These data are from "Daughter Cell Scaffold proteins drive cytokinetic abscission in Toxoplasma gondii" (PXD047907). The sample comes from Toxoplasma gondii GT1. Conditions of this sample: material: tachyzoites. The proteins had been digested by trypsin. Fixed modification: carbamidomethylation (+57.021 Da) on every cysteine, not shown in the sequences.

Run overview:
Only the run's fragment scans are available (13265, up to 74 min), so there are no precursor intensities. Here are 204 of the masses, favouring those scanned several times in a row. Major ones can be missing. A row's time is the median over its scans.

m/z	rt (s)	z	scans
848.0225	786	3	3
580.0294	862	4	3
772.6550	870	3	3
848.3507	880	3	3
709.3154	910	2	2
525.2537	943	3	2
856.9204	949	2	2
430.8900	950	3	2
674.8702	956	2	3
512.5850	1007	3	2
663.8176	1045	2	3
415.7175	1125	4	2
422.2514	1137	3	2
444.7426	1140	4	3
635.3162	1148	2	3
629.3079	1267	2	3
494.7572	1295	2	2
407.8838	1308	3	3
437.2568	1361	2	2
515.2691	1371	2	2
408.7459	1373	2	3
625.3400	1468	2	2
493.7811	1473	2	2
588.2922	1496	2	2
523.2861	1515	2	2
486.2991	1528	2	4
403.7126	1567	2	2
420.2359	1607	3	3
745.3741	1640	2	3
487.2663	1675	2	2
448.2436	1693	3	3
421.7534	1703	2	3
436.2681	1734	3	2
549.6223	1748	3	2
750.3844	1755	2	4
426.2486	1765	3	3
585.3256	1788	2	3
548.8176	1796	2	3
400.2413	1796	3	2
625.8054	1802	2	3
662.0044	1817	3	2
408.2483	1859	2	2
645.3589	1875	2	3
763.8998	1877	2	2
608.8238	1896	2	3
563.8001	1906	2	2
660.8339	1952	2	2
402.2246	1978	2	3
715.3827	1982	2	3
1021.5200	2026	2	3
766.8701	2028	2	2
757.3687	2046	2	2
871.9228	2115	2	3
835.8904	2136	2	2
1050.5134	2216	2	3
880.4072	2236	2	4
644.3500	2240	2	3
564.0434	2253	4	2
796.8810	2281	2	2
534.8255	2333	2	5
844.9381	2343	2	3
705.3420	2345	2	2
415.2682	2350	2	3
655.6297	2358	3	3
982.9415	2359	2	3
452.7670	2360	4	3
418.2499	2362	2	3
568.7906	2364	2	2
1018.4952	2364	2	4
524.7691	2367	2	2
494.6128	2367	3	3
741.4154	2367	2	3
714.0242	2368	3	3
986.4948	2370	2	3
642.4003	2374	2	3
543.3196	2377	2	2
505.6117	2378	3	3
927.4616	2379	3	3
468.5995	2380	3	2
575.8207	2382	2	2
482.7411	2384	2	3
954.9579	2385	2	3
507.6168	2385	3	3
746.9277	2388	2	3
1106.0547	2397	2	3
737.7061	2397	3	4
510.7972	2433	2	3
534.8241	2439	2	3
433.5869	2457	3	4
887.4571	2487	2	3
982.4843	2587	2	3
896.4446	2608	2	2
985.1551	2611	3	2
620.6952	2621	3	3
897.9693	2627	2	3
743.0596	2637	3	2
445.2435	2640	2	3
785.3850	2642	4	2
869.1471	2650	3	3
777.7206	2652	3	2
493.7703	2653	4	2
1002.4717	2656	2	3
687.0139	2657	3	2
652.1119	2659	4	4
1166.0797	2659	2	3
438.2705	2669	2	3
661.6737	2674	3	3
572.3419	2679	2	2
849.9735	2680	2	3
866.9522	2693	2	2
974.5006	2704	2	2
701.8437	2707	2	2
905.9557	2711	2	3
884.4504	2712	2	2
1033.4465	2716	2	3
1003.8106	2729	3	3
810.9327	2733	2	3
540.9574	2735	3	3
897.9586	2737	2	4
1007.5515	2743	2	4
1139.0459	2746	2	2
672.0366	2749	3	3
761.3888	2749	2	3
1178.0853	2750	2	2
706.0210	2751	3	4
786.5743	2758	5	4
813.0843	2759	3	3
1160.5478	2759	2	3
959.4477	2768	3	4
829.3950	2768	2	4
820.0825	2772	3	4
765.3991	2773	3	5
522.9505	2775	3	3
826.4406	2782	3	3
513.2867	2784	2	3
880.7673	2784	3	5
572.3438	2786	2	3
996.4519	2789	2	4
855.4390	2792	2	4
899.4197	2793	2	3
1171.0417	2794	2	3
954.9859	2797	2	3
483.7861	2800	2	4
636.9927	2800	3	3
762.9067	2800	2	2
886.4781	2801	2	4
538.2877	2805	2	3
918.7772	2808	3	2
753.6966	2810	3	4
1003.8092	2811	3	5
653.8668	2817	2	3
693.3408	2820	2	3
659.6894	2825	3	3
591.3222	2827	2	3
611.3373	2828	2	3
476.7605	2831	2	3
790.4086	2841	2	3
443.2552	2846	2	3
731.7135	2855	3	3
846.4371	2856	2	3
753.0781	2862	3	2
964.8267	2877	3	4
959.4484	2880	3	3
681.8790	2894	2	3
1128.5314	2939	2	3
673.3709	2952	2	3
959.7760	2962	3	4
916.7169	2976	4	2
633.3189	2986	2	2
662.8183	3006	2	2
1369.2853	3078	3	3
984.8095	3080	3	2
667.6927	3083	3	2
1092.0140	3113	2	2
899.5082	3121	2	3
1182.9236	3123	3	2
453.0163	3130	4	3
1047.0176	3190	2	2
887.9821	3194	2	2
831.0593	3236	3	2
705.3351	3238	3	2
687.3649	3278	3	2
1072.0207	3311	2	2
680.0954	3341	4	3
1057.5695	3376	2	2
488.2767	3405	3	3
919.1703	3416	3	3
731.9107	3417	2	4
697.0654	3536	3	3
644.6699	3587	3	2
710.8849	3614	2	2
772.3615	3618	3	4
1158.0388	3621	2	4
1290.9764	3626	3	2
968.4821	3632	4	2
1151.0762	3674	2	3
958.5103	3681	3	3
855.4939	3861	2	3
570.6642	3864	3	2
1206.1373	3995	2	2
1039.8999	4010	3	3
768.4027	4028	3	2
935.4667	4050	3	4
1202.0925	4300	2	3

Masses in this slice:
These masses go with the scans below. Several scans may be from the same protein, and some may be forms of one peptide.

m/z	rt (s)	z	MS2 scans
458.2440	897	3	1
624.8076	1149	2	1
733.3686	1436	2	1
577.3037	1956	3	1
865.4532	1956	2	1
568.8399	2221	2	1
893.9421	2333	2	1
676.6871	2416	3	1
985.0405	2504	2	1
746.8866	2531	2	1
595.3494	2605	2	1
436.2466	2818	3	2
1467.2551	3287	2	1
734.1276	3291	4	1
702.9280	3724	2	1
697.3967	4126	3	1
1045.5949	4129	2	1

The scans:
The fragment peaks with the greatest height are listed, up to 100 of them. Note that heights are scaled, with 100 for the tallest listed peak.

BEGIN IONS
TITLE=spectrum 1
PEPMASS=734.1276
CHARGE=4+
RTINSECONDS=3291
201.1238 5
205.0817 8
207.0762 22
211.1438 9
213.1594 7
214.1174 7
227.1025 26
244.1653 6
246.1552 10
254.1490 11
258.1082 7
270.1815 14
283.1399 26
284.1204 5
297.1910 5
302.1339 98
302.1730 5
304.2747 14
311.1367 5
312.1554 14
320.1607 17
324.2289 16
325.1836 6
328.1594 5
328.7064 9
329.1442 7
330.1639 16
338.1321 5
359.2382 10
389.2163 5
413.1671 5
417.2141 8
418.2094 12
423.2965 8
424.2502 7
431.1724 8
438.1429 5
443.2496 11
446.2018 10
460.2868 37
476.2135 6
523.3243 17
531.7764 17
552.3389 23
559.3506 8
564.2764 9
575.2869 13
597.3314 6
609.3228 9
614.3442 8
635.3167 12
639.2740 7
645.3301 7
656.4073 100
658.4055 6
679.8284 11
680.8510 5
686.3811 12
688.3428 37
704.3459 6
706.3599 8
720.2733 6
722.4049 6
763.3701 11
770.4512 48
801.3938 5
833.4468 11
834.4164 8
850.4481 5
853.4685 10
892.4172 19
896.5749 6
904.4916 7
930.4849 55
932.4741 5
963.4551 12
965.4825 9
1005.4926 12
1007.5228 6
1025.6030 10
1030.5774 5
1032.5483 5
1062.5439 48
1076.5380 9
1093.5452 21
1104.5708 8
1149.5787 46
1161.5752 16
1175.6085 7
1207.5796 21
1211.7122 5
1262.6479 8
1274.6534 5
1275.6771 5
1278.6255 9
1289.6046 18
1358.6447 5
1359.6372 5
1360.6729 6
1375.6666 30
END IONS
Fragment assignments:
246.1552 → y2+ +AR
359.2382 → y3+ +L
460.2868 → y4+ +T
559.3506 → y5+ +V
656.4073 → y6+ +P
328.7064 → y6++
770.4512 → y7+ +N
930.4849 → y8+ +C
1093.5452 → y9+ +Y
1207.5796 → y10+ +N
1278.6255 → y11+ +A
1375.6666 → y12+ +P
688.3428 → y12++
270.1815 → b3+ +VVA
424.2502 → b5+ +PG
523.3243 → b6+ +V
686.3811 → b7+ +Y
833.4468 → b8+ +F
904.4916 → b9+ +A
1032.5483 → b10+ +Q
1161.5752 → b11+ +E
1274.6534 → b12+ +L
1076.5380 → y9-NH3+
1358.6447 → y12-NH3+
679.8284 → y12-NH3++
254.1490 → internal PGV
283.1399 → internal NAP
311.1367 → internal AQE-H2O
320.1607 → internal GVY
325.1836 → internal VAPG
329.1442 → internal AQE
417.2141 → internal PGVY
438.1429 → internal NYC
446.2018 → internal PANY
476.2135 → internal FAQE
564.2764 → internal PGVYF
635.3167 → internal PGVYFA
720.2733 → internal PANYCN
1359.6372 → y12-NH3+ isotope
Interpretation: VVAPGVYFAQELVNAPANYCNPVTLAR
Reliability: 0.99
Could also be: none in contention

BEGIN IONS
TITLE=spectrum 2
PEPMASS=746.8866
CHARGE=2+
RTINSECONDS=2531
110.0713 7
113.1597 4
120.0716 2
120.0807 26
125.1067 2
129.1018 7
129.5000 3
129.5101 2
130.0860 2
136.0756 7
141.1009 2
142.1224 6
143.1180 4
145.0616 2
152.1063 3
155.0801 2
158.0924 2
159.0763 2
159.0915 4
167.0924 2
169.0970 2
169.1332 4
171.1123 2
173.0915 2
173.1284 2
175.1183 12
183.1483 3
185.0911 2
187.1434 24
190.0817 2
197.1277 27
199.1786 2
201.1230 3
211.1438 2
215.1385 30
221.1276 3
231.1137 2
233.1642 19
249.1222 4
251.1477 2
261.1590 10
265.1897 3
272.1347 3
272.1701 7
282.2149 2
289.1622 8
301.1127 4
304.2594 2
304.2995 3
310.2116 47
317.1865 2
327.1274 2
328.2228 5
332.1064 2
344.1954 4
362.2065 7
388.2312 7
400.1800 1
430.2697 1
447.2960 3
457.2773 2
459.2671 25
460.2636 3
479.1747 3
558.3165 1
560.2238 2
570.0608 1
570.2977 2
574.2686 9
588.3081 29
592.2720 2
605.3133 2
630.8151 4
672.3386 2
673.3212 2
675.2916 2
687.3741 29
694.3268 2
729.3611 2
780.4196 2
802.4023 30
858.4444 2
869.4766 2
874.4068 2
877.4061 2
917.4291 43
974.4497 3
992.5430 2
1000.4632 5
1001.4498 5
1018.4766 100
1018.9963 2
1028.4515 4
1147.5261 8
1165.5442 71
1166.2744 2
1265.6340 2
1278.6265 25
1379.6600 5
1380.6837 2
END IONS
Fragment assignments:
175.1183 → y1+ +R
289.1622 → y2+ +N
388.2312 → y3+ +V
459.2671 → y4+ +A
588.3081 → y5+ +E
687.3741 → y6+ +V
344.1954 → y6++
802.4023 → y7+ +D
917.4291 → y8+ +D
1018.4766 → y9+ +T
1165.5442 → y10+ +F
1278.6265 → y11+ +L
215.1385 → b2+ +LT
328.2228 → b3+ +L
158.0924 → y1-NH3+
272.1347 → y2-NH3+
570.2977 → y5-H2O+
1000.4632 → y9-H2O+
1001.4498 → y9-NH3+
1147.5261 → y10-H2O+
574.2686 → y10-H2O++
630.8151 → y11-H2O++
197.1277 → b2-H2O+
310.2116 → b3-H2O+
457.2773 → b4-H2O+
187.1434 → a2+
143.1180 → internal AV-CO
171.1123 → internal AV
221.1276 → internal FT-CO
231.1137 → internal FT-H2O
233.1642 → internal LF-CO
249.1222 → internal FT
261.1590 → internal LF
332.1064 → internal TDD
362.2065 → internal TLF
479.1747 → internal FTDD
120.0807 → imm. F
Interpretation: LTLFTDDVEAVNR
Reliability: 0.99
Could also be: none in contention

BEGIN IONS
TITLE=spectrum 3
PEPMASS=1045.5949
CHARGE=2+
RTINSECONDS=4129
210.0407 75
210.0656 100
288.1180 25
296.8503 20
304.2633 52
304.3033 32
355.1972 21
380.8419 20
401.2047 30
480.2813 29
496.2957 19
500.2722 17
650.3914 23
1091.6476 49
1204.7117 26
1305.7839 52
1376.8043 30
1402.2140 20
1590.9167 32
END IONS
Fragment assignments:
480.2813 → y4+
650.3914 → y6+ +VA
1091.6476 → y11+
1204.7117 → y12+ +L
1305.7839 → y13+ +T
1376.8043 → y14+ +A
1590.9167 → y16+ +DV
288.1180 → b3+ +ADT
401.2047 → b4+ +I
500.2722 → b5+ +V
Interpretation: ADTIVDVATLTGAVIVALGYK
Reliability: 0.90
Could also be: none in contention

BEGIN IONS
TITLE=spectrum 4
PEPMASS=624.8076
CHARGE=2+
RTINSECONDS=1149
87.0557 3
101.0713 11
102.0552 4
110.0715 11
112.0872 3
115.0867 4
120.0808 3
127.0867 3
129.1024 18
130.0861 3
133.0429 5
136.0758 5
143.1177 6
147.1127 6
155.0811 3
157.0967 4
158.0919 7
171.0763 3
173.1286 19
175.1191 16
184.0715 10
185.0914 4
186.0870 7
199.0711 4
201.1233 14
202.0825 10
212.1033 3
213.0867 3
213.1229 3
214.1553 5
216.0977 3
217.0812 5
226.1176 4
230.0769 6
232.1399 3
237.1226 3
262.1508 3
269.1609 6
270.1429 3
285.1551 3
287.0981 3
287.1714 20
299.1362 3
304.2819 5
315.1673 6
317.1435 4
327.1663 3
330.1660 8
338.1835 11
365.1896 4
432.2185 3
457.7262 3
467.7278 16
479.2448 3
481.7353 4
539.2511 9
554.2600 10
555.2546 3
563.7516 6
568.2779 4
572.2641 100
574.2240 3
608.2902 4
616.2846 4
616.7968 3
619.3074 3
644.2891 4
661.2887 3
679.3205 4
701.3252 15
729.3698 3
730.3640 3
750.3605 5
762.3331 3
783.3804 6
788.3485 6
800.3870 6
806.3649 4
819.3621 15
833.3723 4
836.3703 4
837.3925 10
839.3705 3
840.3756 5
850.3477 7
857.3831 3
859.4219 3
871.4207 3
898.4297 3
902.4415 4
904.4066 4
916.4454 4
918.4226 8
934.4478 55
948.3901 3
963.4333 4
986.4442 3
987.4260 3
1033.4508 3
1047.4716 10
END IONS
Fragment assignments:
147.1127 → y1+ +K
479.2448 → y5+
608.2902 → y6+ +E
679.3205 → y7+ +A
750.3605 → y8+ +A
837.3925 → y9+ +S
934.4478 → y10+ +P
467.7278 → y10++
202.0825 → b3+ +GSG
315.1673 → b4+ +L
129.1024 → y1-H2O+
130.0861 → y1-NH3+
201.1233 → y2-NH3+
287.1714 → y3-H2O+
916.4454 → y10-H2O+
184.0715 → b3-H2O+
616.2846 → parent-NH3++
327.1663 → internal PSAA
102.0552 → imm. E
Interpretation: GSGLPSAAESSSAK
Reliability: 0.99
Could also be: none in contention
Probable second peptide in the scan: TVEVGNTDAEGR [z=2] - y1+ 175.1191, y2+ 232.1399, b3+ 330.1660, y4+ 432.2185, y7+ 762.3331, y8+ 819.3621, y9+ 918.4226, y10+ 1047.4716

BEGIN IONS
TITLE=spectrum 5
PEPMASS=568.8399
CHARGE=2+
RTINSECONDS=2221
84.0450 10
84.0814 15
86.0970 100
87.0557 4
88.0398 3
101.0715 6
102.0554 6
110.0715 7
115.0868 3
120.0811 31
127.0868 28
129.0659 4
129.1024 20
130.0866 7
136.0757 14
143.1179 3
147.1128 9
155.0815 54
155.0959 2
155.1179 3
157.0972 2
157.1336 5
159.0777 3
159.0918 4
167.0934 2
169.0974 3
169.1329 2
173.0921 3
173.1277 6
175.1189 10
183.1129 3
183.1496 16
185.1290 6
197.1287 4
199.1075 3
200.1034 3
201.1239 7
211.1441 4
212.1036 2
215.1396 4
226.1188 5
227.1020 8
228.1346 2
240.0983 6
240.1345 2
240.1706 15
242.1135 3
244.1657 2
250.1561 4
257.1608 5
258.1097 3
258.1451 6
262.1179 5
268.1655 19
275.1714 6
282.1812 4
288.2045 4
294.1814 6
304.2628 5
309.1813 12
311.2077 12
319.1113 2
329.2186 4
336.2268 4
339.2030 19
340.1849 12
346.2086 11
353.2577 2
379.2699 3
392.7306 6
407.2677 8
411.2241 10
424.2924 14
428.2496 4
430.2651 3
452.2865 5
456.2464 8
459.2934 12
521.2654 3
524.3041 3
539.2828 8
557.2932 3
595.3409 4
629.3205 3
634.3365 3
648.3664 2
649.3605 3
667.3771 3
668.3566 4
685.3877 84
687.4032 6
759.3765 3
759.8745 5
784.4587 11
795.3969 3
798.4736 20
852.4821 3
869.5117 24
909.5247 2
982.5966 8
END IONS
Fragment assignments:
147.1128 → y1+ +K
275.1714 → y2+ +Q
346.2086 → y3+ +A
459.2934 → y4+ +L
685.3877 → y6+ +PE
798.4736 → y7+ +L
869.5117 → y8+ +A
982.5966 → y9+ +I
155.0815 → b2+ +GP
268.1655 → b3+ +I
339.2030 → b4+ +A
452.2865 → b5+ +L
129.1024 → y1-H2O+
130.0866 → y1-NH3+
257.1608 → y2-H2O+
258.1451 → y2-NH3+
667.3771 → y6-H2O+
668.3566 → y6-NH3+
852.4821 → y8-NH3+
250.1561 → b3-H2O+
127.0868 → a2+
240.1706 → a3+
311.2077 → a4+
424.2924 → a5+
157.1336 → internal IA-CO
183.1496 → internal PI-CO
185.1290 → internal IA
199.1075 → internal PE-CO
200.1034 → internal AQ
211.1441 → internal PI
227.1020 → internal PE
282.1812 → internal PIA
340.1849 → internal LPE
411.2241 → internal ALPE
539.2828 → internal PELAQ
84.0450 → imm. E-H2O
84.0814 → imm. K-NH3
86.0970 → imm. L/I
101.0715 → imm. Q
102.0554 → imm. E
Interpretation: GPIALPELAQK
Reliability: 0.99
Could also be: none in contention

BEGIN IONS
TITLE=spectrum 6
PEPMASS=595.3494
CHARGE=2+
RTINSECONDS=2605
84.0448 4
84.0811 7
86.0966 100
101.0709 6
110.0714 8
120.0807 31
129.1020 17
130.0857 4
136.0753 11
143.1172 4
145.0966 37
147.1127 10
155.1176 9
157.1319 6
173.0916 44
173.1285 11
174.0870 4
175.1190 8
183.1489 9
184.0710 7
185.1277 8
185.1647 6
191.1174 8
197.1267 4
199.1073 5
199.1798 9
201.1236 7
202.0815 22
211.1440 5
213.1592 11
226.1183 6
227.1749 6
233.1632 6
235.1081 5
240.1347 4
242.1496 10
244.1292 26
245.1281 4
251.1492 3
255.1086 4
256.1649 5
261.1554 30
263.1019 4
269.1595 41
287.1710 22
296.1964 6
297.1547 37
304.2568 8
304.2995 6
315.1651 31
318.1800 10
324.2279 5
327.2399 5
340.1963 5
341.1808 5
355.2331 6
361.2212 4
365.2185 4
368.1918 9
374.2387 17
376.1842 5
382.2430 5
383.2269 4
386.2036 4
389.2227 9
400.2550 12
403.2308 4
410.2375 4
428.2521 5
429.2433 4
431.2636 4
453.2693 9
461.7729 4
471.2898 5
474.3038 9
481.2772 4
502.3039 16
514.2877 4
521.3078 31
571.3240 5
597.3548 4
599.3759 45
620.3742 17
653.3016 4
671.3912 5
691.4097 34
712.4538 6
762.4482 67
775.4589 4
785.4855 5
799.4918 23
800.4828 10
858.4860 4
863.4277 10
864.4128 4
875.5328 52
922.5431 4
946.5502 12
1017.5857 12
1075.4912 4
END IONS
Fragment assignments:
147.1127 → y1+ +K
261.1554 → y2+ +N
374.2387 → y3+ +L
521.3078 → y4+ +F
620.3742 → y5+ +V
691.4097 → y6+ +A
762.4482 → y7+ +A
875.5328 → y8+ +I
202.0815 → b3+ +GGS
315.1651 → b4+ +I
428.2521 → b5+ +I
129.1020 → y1-H2O+
130.0857 → y1-NH3+
244.1292 → y2-NH3+
184.0710 → b3-H2O+
297.1547 → b4-H2O+
410.2375 → b5-H2O+
481.2772 → b6-H2O+
174.0870 → a3+
287.1710 → a4+
400.2550 → a5+
157.1319 → internal IA-CO
173.1285 → internal SI-CO
185.1277 → internal IA
199.1798 → internal II-CO
201.1236 → internal SI
227.1749 → internal II
242.1496 → internal AAV
256.1649 → internal IAA
318.1800 → internal AVF
355.2331 → internal IAAV
431.2636 → internal AVFL
84.0811 → imm. K-NH3
86.0966 → imm. L/I
120.0807 → imm. F
Interpretation: GGSIIAAVFLNK
Reliability: 0.99
Could also be: none in contention

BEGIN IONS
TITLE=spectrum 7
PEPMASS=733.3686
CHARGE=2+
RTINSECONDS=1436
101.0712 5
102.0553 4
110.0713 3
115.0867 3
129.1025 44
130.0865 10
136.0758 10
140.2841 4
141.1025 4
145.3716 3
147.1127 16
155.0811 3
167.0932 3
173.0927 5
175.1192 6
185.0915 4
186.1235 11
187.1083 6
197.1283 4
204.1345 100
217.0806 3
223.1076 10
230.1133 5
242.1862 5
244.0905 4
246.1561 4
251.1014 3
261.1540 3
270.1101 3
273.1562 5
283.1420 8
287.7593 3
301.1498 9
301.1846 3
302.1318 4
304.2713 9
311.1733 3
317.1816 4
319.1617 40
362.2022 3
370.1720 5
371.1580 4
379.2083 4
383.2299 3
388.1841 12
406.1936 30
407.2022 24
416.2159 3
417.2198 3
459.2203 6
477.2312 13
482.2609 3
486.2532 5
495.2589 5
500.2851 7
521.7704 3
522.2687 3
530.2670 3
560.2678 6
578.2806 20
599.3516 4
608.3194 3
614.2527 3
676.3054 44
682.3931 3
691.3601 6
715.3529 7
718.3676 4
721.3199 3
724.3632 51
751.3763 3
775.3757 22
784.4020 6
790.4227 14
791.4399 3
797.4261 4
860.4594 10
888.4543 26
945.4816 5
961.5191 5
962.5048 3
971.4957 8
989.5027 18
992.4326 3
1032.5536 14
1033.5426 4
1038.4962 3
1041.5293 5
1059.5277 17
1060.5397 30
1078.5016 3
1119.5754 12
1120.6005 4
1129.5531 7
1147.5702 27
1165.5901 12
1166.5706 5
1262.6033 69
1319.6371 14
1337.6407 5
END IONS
Fragment assignments:
147.1127 → y1+ +K
204.1345 → y2+ +G
319.1617 → y3+ +N[Deamidated]
406.1936 → y4+ +S
477.2312 → y5+ +A
578.2806 → y6+ +T
691.3601 → y7+ +I
790.4227 → y8+ +V
1059.5277 → y11+ +PGD
530.2670 → y11++
608.3194 → y12++ +R
251.1014 → b2+ +SY
407.2022 → b3+ +R
676.3054 → b6+ +PGD
775.3757 → b7+ +V
388.1841 → b7++
888.4543 → b8+ +I
989.5027 → b9+ +T
495.2589 → b9++
1060.5397 → b10+ +A
1147.5702 → b11+ +S
1262.6033 → b12+ +N[Deamidated]
1319.6371 → b13+ +G
129.1025 → y1-H2O+
130.0865 → y1-NH3+
186.1235 → y2-H2O+
187.1083 → y2-NH3+
301.1498 → y3-H2O+
302.1318 → y3-NH3+
459.2203 → y5-H2O+
560.2678 → y6-H2O+
1041.5293 → y11-H2O+
486.2532 → b4-H2O+
971.4957 → b9-H2O+
521.7704 → b10-H2O++
522.2687 → b10-NH3++
1129.5531 → b11-H2O+
223.1076 → a2+
379.2083 → a3+
860.4594 → a8+
1119.5754 → a11+
724.3632 → parent-H2O++
155.0811 → internal PG
173.0927 → internal TA
270.1101 → internal PGD
482.2609 → internal PGDVI
136.0758 → imm. Y
Interpretation: SYRPGDVITASN[Deamidated]GK
Reliability: 0.99
Could also be: none in contention

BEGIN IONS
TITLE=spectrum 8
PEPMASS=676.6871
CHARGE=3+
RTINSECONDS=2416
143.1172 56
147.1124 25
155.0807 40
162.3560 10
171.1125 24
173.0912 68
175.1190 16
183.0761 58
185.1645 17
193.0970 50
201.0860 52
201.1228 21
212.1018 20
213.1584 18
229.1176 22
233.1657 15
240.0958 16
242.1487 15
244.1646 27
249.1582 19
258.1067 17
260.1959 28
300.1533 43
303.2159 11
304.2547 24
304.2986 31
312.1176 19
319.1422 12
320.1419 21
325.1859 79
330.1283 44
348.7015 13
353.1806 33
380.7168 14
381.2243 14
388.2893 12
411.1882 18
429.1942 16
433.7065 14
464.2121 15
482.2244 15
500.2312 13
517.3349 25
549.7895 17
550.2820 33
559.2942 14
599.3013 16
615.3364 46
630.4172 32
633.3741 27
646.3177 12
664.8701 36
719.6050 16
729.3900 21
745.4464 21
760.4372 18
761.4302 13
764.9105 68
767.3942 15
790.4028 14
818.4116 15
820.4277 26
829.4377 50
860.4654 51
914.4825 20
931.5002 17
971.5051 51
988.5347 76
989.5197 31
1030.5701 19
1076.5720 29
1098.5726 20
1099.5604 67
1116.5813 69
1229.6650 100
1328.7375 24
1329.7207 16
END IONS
Fragment assignments:
147.1124 → y1+ +K
260.1959 → y2+ +L
388.2893 → y3+ +K
517.3349 → y4+ +E
630.4172 → y5+ +I
745.4464 → y6+ +D
860.4654 → y7+ +D
988.5347 → y8+ +Q
1116.5813 → y9+ +Q
1229.6650 → y10+ +L
615.3364 → y10++
1328.7375 → y11+ +V
664.8701 → y11++
729.3900 → y12++ +E
764.9105 → y13++ +A
829.4377 → y14++ +E
914.4825 → y16++ +GL
201.0860 → b2+ +EA
258.1067 → b3+ +G
500.2312 → b5+ +LE
971.5051 → y8-NH3+
1098.5726 → y9-H2O+
1099.5604 → y9-NH3+
549.7895 → y9-H2O++
550.2820 → y9-NH3++
820.4277 → y14-H2O++
183.0761 → b2-H2O+
240.0958 → b3-H2O+
353.1806 → b4-H2O+
482.2244 → b5-H2O+
173.0912 → a2+
143.1172 → internal GL-CO
171.1125 → internal GL
185.1645 → internal VL-CO
201.1228 → internal EV-CO
213.1584 → internal VL
229.1176 → internal EV
242.1487 → internal LQ
300.1533 → internal GLE
312.1176 → internal EAE-H2O
330.1283 → internal EAE
429.1942 → internal EAEV
Interpretation: EAGLEAEVLQQDDIEKLK
Reliability: 0.99
Could also be: none in contention

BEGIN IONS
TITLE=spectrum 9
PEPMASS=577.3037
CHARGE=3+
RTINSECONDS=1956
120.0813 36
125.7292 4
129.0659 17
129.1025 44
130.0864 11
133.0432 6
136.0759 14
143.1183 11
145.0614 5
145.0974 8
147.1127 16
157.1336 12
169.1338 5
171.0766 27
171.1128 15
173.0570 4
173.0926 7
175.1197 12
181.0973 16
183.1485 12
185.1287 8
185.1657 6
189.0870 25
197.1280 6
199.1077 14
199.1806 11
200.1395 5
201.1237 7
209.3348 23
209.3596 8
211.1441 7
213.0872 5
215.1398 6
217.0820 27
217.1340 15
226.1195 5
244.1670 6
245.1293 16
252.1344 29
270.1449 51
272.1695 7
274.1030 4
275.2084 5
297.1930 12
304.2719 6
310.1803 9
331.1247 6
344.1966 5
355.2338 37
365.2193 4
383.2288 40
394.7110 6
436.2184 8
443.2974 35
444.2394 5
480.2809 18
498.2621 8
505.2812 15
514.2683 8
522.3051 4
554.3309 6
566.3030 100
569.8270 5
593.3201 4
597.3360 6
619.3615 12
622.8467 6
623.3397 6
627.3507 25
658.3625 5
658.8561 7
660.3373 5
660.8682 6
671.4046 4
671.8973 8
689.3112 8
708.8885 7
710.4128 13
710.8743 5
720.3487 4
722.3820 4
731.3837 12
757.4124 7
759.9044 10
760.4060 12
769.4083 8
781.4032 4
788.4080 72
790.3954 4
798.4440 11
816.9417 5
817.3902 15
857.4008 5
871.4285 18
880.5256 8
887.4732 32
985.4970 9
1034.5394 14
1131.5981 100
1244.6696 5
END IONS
Fragment assignments:
147.1127 → y1+ +K
275.2084 → y2+ +K
443.2974 → y4+ +PA
731.3837 → y6+ +CQ
788.4080 → y7+ +G
394.7110 → y7++
887.4732 → y8+ +V
444.2394 → y8++
1034.5394 → y9+ +F
1131.5981 → y10+ +P
566.3030 → y10++
1244.6696 → y11+ +I
622.8467 → y11++
658.3625 → y12++ +A
708.8885 → y13++ +T
757.4124 → y14++ +P
505.2812 → y14+++
217.0820 → b2+ +TD
129.1025 → y1-H2O+
130.0864 → y1-NH3+
554.3309 → y5-NH3+
189.0870 → a2+
252.1344 → internal PTA-H2O
270.1449 → internal PTA
297.1930 → internal PAK
344.1966 → internal PFV
383.2288 → internal PTAI
480.2809 → internal PTAIP
627.3507 → internal PTAIPF
689.3112 → internal PFVGCQ
120.0813 → imm. F
133.0432 → imm. C(cam)
Interpretation: TDPTAIPFVGCQPAKK
Reliability: 0.99
Could also be: none in contention

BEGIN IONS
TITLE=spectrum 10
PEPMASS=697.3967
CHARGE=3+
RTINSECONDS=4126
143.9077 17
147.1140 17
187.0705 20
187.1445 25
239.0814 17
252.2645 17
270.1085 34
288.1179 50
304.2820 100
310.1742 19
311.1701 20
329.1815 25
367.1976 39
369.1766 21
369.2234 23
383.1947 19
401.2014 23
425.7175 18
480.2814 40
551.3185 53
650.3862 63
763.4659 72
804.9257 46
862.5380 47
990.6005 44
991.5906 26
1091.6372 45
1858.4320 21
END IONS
The same neutral mass as scan 3, in a different charge state and at about the same time. The peaks in common include scan 3's b3+, b4+, y4+, y6+ and y11+.
Fragment assignments:
147.1140 → y1+ +K
310.1742 → y2+ +Y
367.1976 → y3+ +G
480.2814 → y4+ +L
551.3185 → y5+ +A
650.3862 → y6+ +V
763.4659 → y7+ +I
862.5380 → y8+ +V
990.6005 → y10+ +GA
1091.6372 → y11+ +T
187.0705 → b2+ +AD
288.1179 → b3+ +T
401.2014 → b4+ +I
270.1085 → b3-H2O+
383.1947 → b4-H2O+
329.1815 → internal TGAV
Interpretation: ADTIVDVATLTGAVIVALGYK
Reliability: 0.99
Could also be: none in contention

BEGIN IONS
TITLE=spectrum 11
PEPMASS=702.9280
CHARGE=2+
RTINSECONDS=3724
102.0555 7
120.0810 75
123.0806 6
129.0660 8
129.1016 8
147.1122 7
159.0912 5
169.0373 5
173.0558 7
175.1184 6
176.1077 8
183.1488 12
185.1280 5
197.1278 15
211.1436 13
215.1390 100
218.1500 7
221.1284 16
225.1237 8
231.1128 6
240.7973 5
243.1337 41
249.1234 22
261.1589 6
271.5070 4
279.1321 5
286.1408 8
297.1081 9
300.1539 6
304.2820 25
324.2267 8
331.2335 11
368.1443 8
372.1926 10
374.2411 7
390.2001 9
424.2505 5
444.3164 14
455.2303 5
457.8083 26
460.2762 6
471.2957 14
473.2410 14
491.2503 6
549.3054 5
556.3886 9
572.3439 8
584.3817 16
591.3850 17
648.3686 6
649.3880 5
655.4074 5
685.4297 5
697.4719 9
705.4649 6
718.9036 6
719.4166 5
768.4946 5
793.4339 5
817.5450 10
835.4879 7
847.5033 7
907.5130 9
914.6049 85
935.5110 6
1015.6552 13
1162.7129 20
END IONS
Fragment assignments:
147.1122 → y1+ +K
218.1500 → y2+ +A
331.2335 → y3+ +L
444.3164 → y4+ +I
591.3850 → y5+ +F
817.5450 → y7+ +LL
914.6049 → y8+ +P
457.8083 → y8++
1015.6552 → y9+ +T
1162.7129 → y10+ +F
243.1337 → b2+ +EI
390.2001 → b3+ +F
491.2503 → b4+ +T
129.1016 → y1-H2O+
225.1237 → b2-H2O+
372.1926 → b3-H2O+
473.2410 → b4-H2O+
102.0555 → a1+
215.1390 → a2+
183.1488 → internal PL-CO
185.1280 → internal LA
211.1436 → internal PL
221.1284 → internal FT-CO
231.1128 → internal FT-H2O
249.1234 → internal FT
261.1589 → internal IF
324.2267 → internal PLL
374.2411 → internal LLF
471.2957 → internal PLLF
584.3817 → internal PLLFI
120.0810 → imm. F
Interpretation: EIFTPLLFILAK
Reliability: 0.99
Could also be: none in contention

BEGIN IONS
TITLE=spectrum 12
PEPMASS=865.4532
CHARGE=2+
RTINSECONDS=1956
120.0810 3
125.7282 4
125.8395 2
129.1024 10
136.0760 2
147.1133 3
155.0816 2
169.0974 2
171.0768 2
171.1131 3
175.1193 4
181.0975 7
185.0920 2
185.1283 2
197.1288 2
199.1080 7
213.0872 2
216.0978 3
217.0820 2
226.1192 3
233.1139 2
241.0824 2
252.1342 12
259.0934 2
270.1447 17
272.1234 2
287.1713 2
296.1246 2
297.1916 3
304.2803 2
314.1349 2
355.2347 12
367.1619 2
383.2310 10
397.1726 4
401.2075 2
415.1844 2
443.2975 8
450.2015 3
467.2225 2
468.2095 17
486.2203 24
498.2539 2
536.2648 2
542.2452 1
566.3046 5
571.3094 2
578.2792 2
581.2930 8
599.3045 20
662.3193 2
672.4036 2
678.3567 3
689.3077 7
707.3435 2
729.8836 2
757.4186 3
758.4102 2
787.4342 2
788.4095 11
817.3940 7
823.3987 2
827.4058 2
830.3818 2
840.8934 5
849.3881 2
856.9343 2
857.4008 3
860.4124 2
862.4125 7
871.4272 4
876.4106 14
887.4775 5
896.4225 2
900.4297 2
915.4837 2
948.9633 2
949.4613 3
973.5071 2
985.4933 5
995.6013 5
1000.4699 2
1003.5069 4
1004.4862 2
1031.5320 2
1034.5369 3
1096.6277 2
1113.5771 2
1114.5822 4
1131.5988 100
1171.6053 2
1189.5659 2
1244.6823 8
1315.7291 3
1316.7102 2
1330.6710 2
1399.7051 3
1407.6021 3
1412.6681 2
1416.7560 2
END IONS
The same neutral mass as scan 9, in a different charge state and at about the same time. Shared peaks include that scan's y4+, y7+, y8+, y9+, y10+, y10++, y11+ and y14++.
Fragment assignments:
147.1133 → y1+ +K
443.2975 → y4+ +PAK
788.4095 → y7+ +GCQ
887.4775 → y8+ +V
1034.5369 → y9+ +F
1131.5988 → y10+ +P
566.3046 → y10++
1244.6823 → y11+ +I
1315.7291 → y12+ +A
1416.7560 → y13+ +T
757.4186 → y14++ +P
217.0820 → b2+ +TD
314.1349 → b3+ +P
415.1844 → b4+ +T
486.2203 → b5+ +A
599.3045 → b6+ +I
129.1024 → y1-H2O+
1114.5822 → y10-NH3+
296.1246 → b3-H2O+
397.1726 → b4-H2O+
468.2095 → b5-H2O+
581.2930 → b6-H2O+
571.3094 → a6+
856.9343 → parent-NH3++
169.0974 → internal PA
171.1131 → internal PT-CO
181.0975 → internal PT-H2O
185.0920 → internal DP-CO
185.1283 → internal AI
199.1080 → internal PT
213.0872 → internal DP
226.1192 → internal QP
252.1342 → internal PTA-H2O
270.1447 → internal PTA
297.1916 → internal PAK
383.2310 → internal PTAI
689.3077 → internal PFVGCQ
120.0810 → imm. F
Interpretation: TDPTAIPFVGCQPAKK
Reliability: 0.99
Could also be: none in contention

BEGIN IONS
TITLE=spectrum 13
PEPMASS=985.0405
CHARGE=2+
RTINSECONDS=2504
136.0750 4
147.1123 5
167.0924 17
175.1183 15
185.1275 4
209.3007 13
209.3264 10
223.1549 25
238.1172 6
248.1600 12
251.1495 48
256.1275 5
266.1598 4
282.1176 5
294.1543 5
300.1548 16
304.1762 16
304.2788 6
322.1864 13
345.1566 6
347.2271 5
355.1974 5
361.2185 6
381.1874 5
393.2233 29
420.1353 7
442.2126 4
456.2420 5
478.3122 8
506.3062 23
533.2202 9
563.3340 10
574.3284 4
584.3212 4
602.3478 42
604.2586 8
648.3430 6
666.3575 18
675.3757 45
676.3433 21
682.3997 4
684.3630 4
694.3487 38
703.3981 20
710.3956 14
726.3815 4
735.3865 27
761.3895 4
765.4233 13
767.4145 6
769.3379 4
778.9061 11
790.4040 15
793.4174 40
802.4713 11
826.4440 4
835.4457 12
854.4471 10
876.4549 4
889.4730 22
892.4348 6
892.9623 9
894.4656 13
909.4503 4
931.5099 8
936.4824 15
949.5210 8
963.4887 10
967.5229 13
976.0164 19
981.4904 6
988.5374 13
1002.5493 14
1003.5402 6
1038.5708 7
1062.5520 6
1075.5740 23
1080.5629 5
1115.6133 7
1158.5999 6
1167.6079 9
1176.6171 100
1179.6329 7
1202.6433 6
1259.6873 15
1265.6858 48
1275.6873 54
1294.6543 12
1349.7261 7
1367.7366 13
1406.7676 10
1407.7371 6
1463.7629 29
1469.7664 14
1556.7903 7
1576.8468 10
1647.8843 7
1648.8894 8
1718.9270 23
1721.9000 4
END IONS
Fragment assignments:
147.1123 → y1+ +K
248.1600 → y2+ +T
347.2271 → y3+ +V
602.3478 → y6+ +PSA
703.3981 → y7+ +T
802.4713 → y8+ +V
931.5099 → y9+ +E
1002.5493 → y10+ +A
1115.6133 → y11+ +I
1202.6433 → y12+ +S
1259.6873 → y13+ +G
1406.7676 → y14+ +F
1463.7629 → y15+ +G
1576.8468 → y16+ +L
1647.8843 → y17+ +A
1718.9270 → y18+ +A
251.1495 → b2+ +HL
322.1864 → b3+ +A
393.2233 → b4+ +A
506.3062 → b5+ +L
563.3340 → b6+ +G
710.3956 → b7+ +F
767.4145 → b8+ +G
854.4471 → b9+ +S
967.5229 → b10+ +I
1038.5708 → b11+ +A
1167.6079 → b12+ +E
584.3212 → b12++
1367.7366 → b14+ +VT
684.3630 → b14++
1721.9000 → b18+
304.1762 → b3-H2O+
949.5210 → b10-H2O+
1349.7261 → b14-H2O+
675.3757 → b14-H2O++
223.1549 → a2+
478.3122 → a5+
682.3997 → a7+
238.1172 → internal PSA-H2O
256.1275 → internal PSA
300.1548 → internal AEV
355.1974 → internal PSAV
456.2420 → internal PSAVT
1648.8894 → y17+ isotope
Interpretation: HLAALGFGSIAEVTPSAVTK
Reliability: 0.99
Could also be: none in contention

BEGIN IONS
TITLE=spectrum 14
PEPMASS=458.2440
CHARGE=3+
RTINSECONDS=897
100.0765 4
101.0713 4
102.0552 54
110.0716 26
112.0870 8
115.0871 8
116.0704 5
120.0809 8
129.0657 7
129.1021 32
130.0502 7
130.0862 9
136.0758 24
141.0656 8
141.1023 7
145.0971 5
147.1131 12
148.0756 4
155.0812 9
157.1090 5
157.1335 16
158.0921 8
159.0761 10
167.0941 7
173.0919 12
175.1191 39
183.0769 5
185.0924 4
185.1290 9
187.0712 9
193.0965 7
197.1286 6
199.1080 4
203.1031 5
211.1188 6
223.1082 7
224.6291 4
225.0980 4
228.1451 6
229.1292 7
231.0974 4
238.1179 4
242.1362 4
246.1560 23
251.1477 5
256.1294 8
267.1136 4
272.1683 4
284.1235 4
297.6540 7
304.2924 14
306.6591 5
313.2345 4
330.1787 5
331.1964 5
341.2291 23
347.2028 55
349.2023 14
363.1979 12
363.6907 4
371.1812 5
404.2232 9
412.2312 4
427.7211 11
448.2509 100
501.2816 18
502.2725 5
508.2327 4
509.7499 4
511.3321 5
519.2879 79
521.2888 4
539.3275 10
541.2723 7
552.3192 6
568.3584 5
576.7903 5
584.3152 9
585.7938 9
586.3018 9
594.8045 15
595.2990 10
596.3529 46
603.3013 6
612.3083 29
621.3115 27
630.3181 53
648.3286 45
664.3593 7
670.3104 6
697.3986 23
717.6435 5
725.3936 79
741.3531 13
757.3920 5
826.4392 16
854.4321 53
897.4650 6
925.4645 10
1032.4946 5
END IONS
Fragment assignments:
175.1191 → y1+ +R
246.1560 → y2+ +A
347.2028 → y3+ +T
448.2509 → y4+ +T
224.6291 → y4++
519.2879 → y5+ +A
648.3286 → y6+ +E
1032.4946 → y10+
594.8045 → y11++ +R
630.3181 → y12++ +A
185.1290 → b2+ +LA
341.2291 → b3+ +R
539.3275 → b5+ +PT
596.3529 → b6+ +G
725.3936 → b7+ +E
363.1979 → b7++
854.4321 → b8+ +E
427.7211 → b8++
925.4645 → b9+ +A
157.1090 → y1-H2O+
158.0921 → y1-NH3+
228.1451 → y2-H2O+
229.1292 → y2-NH3+
330.1787 → y3-NH3+
501.2816 → y5-H2O+
508.2327 → y10-NH3++
585.7938 → y11-H2O++
621.3115 → y12-H2O++
157.1335 → a2+
313.2345 → a3+
511.3321 → a5+
568.3584 → a6+
697.3986 → a7+
826.4392 → a8+
141.0656 → internal TG-H2O
145.0971 → internal AT-CO
155.0812 → internal AT-H2O
159.0761 → internal TG
173.0919 → internal AT
185.0924 → internal TT-H2O
187.0712 → internal GE
199.1080 → internal PT
203.1031 → internal TT
238.1179 → internal PTG-H2O
256.1294 → internal PTG
412.2312 → internal RPTG
102.0552 → imm. E
112.0870 → imm. R-NH3
Interpretation: LARPTGEEATTAR
Reliability: 0.99
Could also be: none in contention

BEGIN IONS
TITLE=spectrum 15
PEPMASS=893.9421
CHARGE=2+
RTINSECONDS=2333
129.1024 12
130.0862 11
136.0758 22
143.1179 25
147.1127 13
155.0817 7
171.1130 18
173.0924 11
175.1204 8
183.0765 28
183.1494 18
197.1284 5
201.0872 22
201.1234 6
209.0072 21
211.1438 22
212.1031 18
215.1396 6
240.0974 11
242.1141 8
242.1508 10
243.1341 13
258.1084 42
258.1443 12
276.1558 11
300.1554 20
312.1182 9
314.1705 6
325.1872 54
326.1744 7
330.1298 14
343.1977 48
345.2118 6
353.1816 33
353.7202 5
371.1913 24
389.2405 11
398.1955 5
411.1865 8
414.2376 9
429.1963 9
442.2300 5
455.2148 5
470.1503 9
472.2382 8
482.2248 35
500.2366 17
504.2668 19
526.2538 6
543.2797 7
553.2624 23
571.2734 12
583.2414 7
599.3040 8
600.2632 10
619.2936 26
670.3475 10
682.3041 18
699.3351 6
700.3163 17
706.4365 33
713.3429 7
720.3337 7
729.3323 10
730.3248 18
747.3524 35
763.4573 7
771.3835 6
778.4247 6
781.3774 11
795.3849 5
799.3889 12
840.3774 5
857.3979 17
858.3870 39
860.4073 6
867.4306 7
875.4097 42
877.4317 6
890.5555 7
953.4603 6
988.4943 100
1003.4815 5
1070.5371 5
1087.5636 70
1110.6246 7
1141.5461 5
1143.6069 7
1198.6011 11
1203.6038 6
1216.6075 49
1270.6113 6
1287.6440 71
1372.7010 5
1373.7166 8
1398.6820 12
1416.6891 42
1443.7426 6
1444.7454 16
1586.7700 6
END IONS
Compared with scan 8, this peptide measures about 241.17 Da lighter. Shared peaks include scan 8's b2+, b3+, b5+ and y1+. Moved by the same mass: that scan's y5+ to 389.2405 (y3+ here), y6+ to 504.2668 (y4+ here), y7+ to 619.2936 (y5+ here), y8+ to 747.3524 (y6+ here), y9+ to 875.4097 (y7+ here).
Fragment assignments:
147.1127 → y1+ +K
276.1558 → y2+ +E
389.2405 → y3+ +I
504.2668 → y4+ +D
619.2936 → y5+ +D
747.3524 → y6+ +Q
875.4097 → y7+ +Q
988.4943 → y8+ +L
1087.5636 → y9+ +V
1216.6075 → y10+ +E
1287.6440 → y11+ +A
1416.6891 → y12+ +E
201.0872 → b2+ +EA
258.1084 → b3+ +G
371.1913 → b4+ +L
500.2366 → b5+ +E
571.2734 → b6+ +A
700.3163 → b7+ +E
799.3889 → b8+ +V
129.1024 → y1-H2O+
130.0862 → y1-NH3+
258.1443 → y2-H2O+
730.3248 → y6-NH3+
857.3979 → y7-H2O+
858.3870 → y7-NH3+
1070.5371 → y9-NH3+
1198.6011 → y10-H2O+
1270.6113 → y11-NH3+
1398.6820 → y12-H2O+
183.0765 → b2-H2O+
240.0974 → b3-H2O+
353.1816 → b4-H2O+
482.2248 → b5-H2O+
553.2624 → b6-H2O+
682.3041 → b7-H2O+
781.3774 → b8-H2O+
173.0924 → a2+
343.1977 → a4+
472.2382 → a5+
543.2797 → a6+
771.3835 → a8+
143.1179 → internal GL-CO
171.1130 → internal GL
215.1396 → internal LE-CO
242.1508 → internal LQ
243.1341 → internal LE
300.1554 → internal GLE
312.1182 → internal EAE-H2O
314.1705 → internal LEA
330.1298 → internal EAE
429.1963 → internal EAEV
Interpretation: EAGLEAEVLQQDDIEK
Reliability: 0.99
Could also be: none in contention

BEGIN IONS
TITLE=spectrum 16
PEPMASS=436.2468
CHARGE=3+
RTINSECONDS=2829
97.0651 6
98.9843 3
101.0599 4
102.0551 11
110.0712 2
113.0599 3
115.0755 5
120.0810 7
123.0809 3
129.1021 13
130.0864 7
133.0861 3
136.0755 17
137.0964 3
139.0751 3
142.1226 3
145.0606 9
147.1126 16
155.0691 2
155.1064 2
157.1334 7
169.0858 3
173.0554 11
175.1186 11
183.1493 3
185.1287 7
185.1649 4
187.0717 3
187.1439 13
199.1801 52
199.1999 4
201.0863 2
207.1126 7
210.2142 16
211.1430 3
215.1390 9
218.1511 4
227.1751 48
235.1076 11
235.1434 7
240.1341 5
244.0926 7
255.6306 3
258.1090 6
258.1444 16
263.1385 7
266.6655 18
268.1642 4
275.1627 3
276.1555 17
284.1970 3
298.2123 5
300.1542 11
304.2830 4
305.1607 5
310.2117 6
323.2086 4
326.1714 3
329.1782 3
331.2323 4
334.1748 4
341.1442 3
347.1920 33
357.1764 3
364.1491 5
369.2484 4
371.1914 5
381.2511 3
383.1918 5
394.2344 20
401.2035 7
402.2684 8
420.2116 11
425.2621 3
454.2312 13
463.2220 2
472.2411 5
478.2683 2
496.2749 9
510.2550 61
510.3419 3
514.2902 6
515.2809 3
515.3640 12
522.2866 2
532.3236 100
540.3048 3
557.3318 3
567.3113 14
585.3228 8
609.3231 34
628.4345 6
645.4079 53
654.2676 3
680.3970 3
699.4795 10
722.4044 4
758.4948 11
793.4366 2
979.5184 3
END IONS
Fragment assignments:
147.1126 → y1+ +K
276.1555 → y2+ +E
347.1920 → y3+ +A
510.2550 → y4+ +Y
255.6306 → y4++
609.3231 → y5+ +V
305.1607 → y5++
722.4044 → y6+ +L
793.4366 → y7+ +A
979.5184 → y9+ +AD
215.1390 → b2+ +LT
514.2902 → b5+ +LAD
585.3228 → b6+ +A
129.1021 → y1-H2O+
130.0864 → y1-NH3+
258.1444 → y2-H2O+
329.1782 → y3-H2O+
310.2117 → b3-H2O+
381.2511 → b4-H2O+
496.2749 → b5-H2O+
567.3113 → b6-H2O+
680.3970 → b7-H2O+
187.1439 → a2+
557.3318 → a6+
258.1090 → internal ADA
284.1970 → internal ALV
300.1542 → internal LAD
334.1748 → internal VYA
364.1491 → internal YAE
371.1914 → internal LADA
401.2035 → internal TLAD
102.0551 → imm. E
136.0755 → imm. Y
Interpretation: LTLADALVYAEK
Reliability: 0.99
Could also be: none in contention

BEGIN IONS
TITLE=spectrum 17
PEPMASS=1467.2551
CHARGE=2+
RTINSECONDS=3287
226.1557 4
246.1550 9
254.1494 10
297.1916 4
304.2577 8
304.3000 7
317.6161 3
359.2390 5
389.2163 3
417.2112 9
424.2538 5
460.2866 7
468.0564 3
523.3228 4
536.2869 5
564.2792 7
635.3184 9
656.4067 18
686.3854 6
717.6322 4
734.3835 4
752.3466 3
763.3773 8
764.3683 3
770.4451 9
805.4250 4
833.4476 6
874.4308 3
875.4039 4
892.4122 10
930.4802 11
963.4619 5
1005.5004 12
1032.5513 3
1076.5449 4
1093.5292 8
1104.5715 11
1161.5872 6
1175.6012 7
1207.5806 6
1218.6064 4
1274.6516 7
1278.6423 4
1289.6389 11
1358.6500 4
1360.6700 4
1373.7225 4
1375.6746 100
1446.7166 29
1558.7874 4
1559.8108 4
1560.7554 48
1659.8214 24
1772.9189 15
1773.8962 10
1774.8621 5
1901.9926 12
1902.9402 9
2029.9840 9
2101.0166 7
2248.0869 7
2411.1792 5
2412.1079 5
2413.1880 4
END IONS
The same neutral mass as scan 1, at another charge and at about the same time. The peaks in common include that scan's y4+, y6+, y7+, y8+, y9+, y10+, y11+ and y12+.
Fragment assignments:
246.1550 → y2+ +AR
359.2390 → y3+ +L
460.2866 → y4+ +T
656.4067 → y6+ +PV
770.4451 → y7+ +N
930.4802 → y8+ +C
1093.5292 → y9+ +Y
1207.5806 → y10+ +N
1278.6423 → y11+ +A
1375.6746 → y12+ +P
1446.7166 → y13+ +A
1560.7554 → y14+ +N
1659.8214 → y15+ +V
1772.9189 → y16+ +L
2029.9840 → y18+ +QE
2101.0166 → y19+ +A
2248.0869 → y20+ +F
2411.1792 → y21+ +Y
424.2538 → b5+
523.3228 → b6+ +V
686.3854 → b7+ +Y
833.4476 → b8+ +F
1032.5513 → b10+ +AQ
1161.5872 → b11+ +E
1373.7225 → b13+ +LV
1358.6500 → y12-NH3+
254.1494 → internal PGV
417.2112 → internal PGVY
564.2792 → internal PGVYF
635.3184 → internal PGVYFA
Interpretation: VVAPGVYFAQELVNAPANYCNPVTLAR
Reliability: 0.99
Could also be: none in contention

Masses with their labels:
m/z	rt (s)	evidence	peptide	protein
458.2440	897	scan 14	LARPTGEEATTAR	Transcription factor/nuclear export subunit 2 (S7V4E6)
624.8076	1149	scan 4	GSGLPSAAESSSAK	Transcription factor/nuclear export subunit 2 (S7V4E6)
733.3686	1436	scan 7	SYRPGDVITASN[Deamidated]GK	Leucyl aminopeptidase LAP (S7UP88)
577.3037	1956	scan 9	TDPTAIPFVGCQPAKK	Leucyl aminopeptidase LAP (S7UP88)
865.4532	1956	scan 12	TDPTAIPFVGCQPAKK	Leucyl aminopeptidase LAP (S7UP88)
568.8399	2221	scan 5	GPIALPELAQK	Leucyl aminopeptidase LAP (S7UP88)
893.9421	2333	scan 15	EAGLEAEVLQQDDIEK	Leucyl aminopeptidase LAP (S7UP88)
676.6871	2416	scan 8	EAGLEAEVLQQDDIEKLK	Leucyl aminopeptidase LAP (S7UP88)
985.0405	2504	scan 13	HLAALGFGSIAEVTPSAVTK	Leucyl aminopeptidase LAP (S7UP88)
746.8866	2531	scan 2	LTLFTDDVEAVNR	Leucyl aminopeptidase LAP (S7UP88)
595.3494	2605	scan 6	GGSIIAAVFLNK	Leucyl aminopeptidase LAP (S7UP88)
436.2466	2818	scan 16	LTLADALVYAEK	Leucyl aminopeptidase LAP (S7UP88)
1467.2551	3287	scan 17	VVAPGVYFAQELVNAPANYCNPVTLAR	Leucyl aminopeptidase LAP (S7UP88)
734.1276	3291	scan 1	VVAPGVYFAQELVNAPANYCNPVTLAR	Leucyl aminopeptidase LAP (S7UP88)
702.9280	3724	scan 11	EIFTPLLFILAK	Transcription factor/nuclear export subunit 2 (S7V4E6)
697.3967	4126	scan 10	ADTIVDVATLTGAVIVALGYK	Leucyl aminopeptidase LAP (S7UP88)
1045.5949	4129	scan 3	ADTIVDVATLTGAVIVALGYK	Leucyl aminopeptidase LAP (S7UP88)

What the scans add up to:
- Scans 1, 2, 3, 5, 6, 7, 8, 9, 10, 12, 13, 15, 16 and 17: 11 peptides of Leucyl aminopeptidase LAP (TGGT1_290670, S7UP88). These scans cover residues 231-246, 287-297, 338-357, 439-451, 458-484, 492-509, 608-621, 634-645, 649-669 and 724-735 of its 781 residues.
- Scans 4, 11 and 14: 3 peptides of Transcription factor/nuclear export subunit 2 (TGGT1_270930, S7V4E6). These scans cover residues 1611-1622, 2476-2488 and 2557-2570 of its 3000 residues.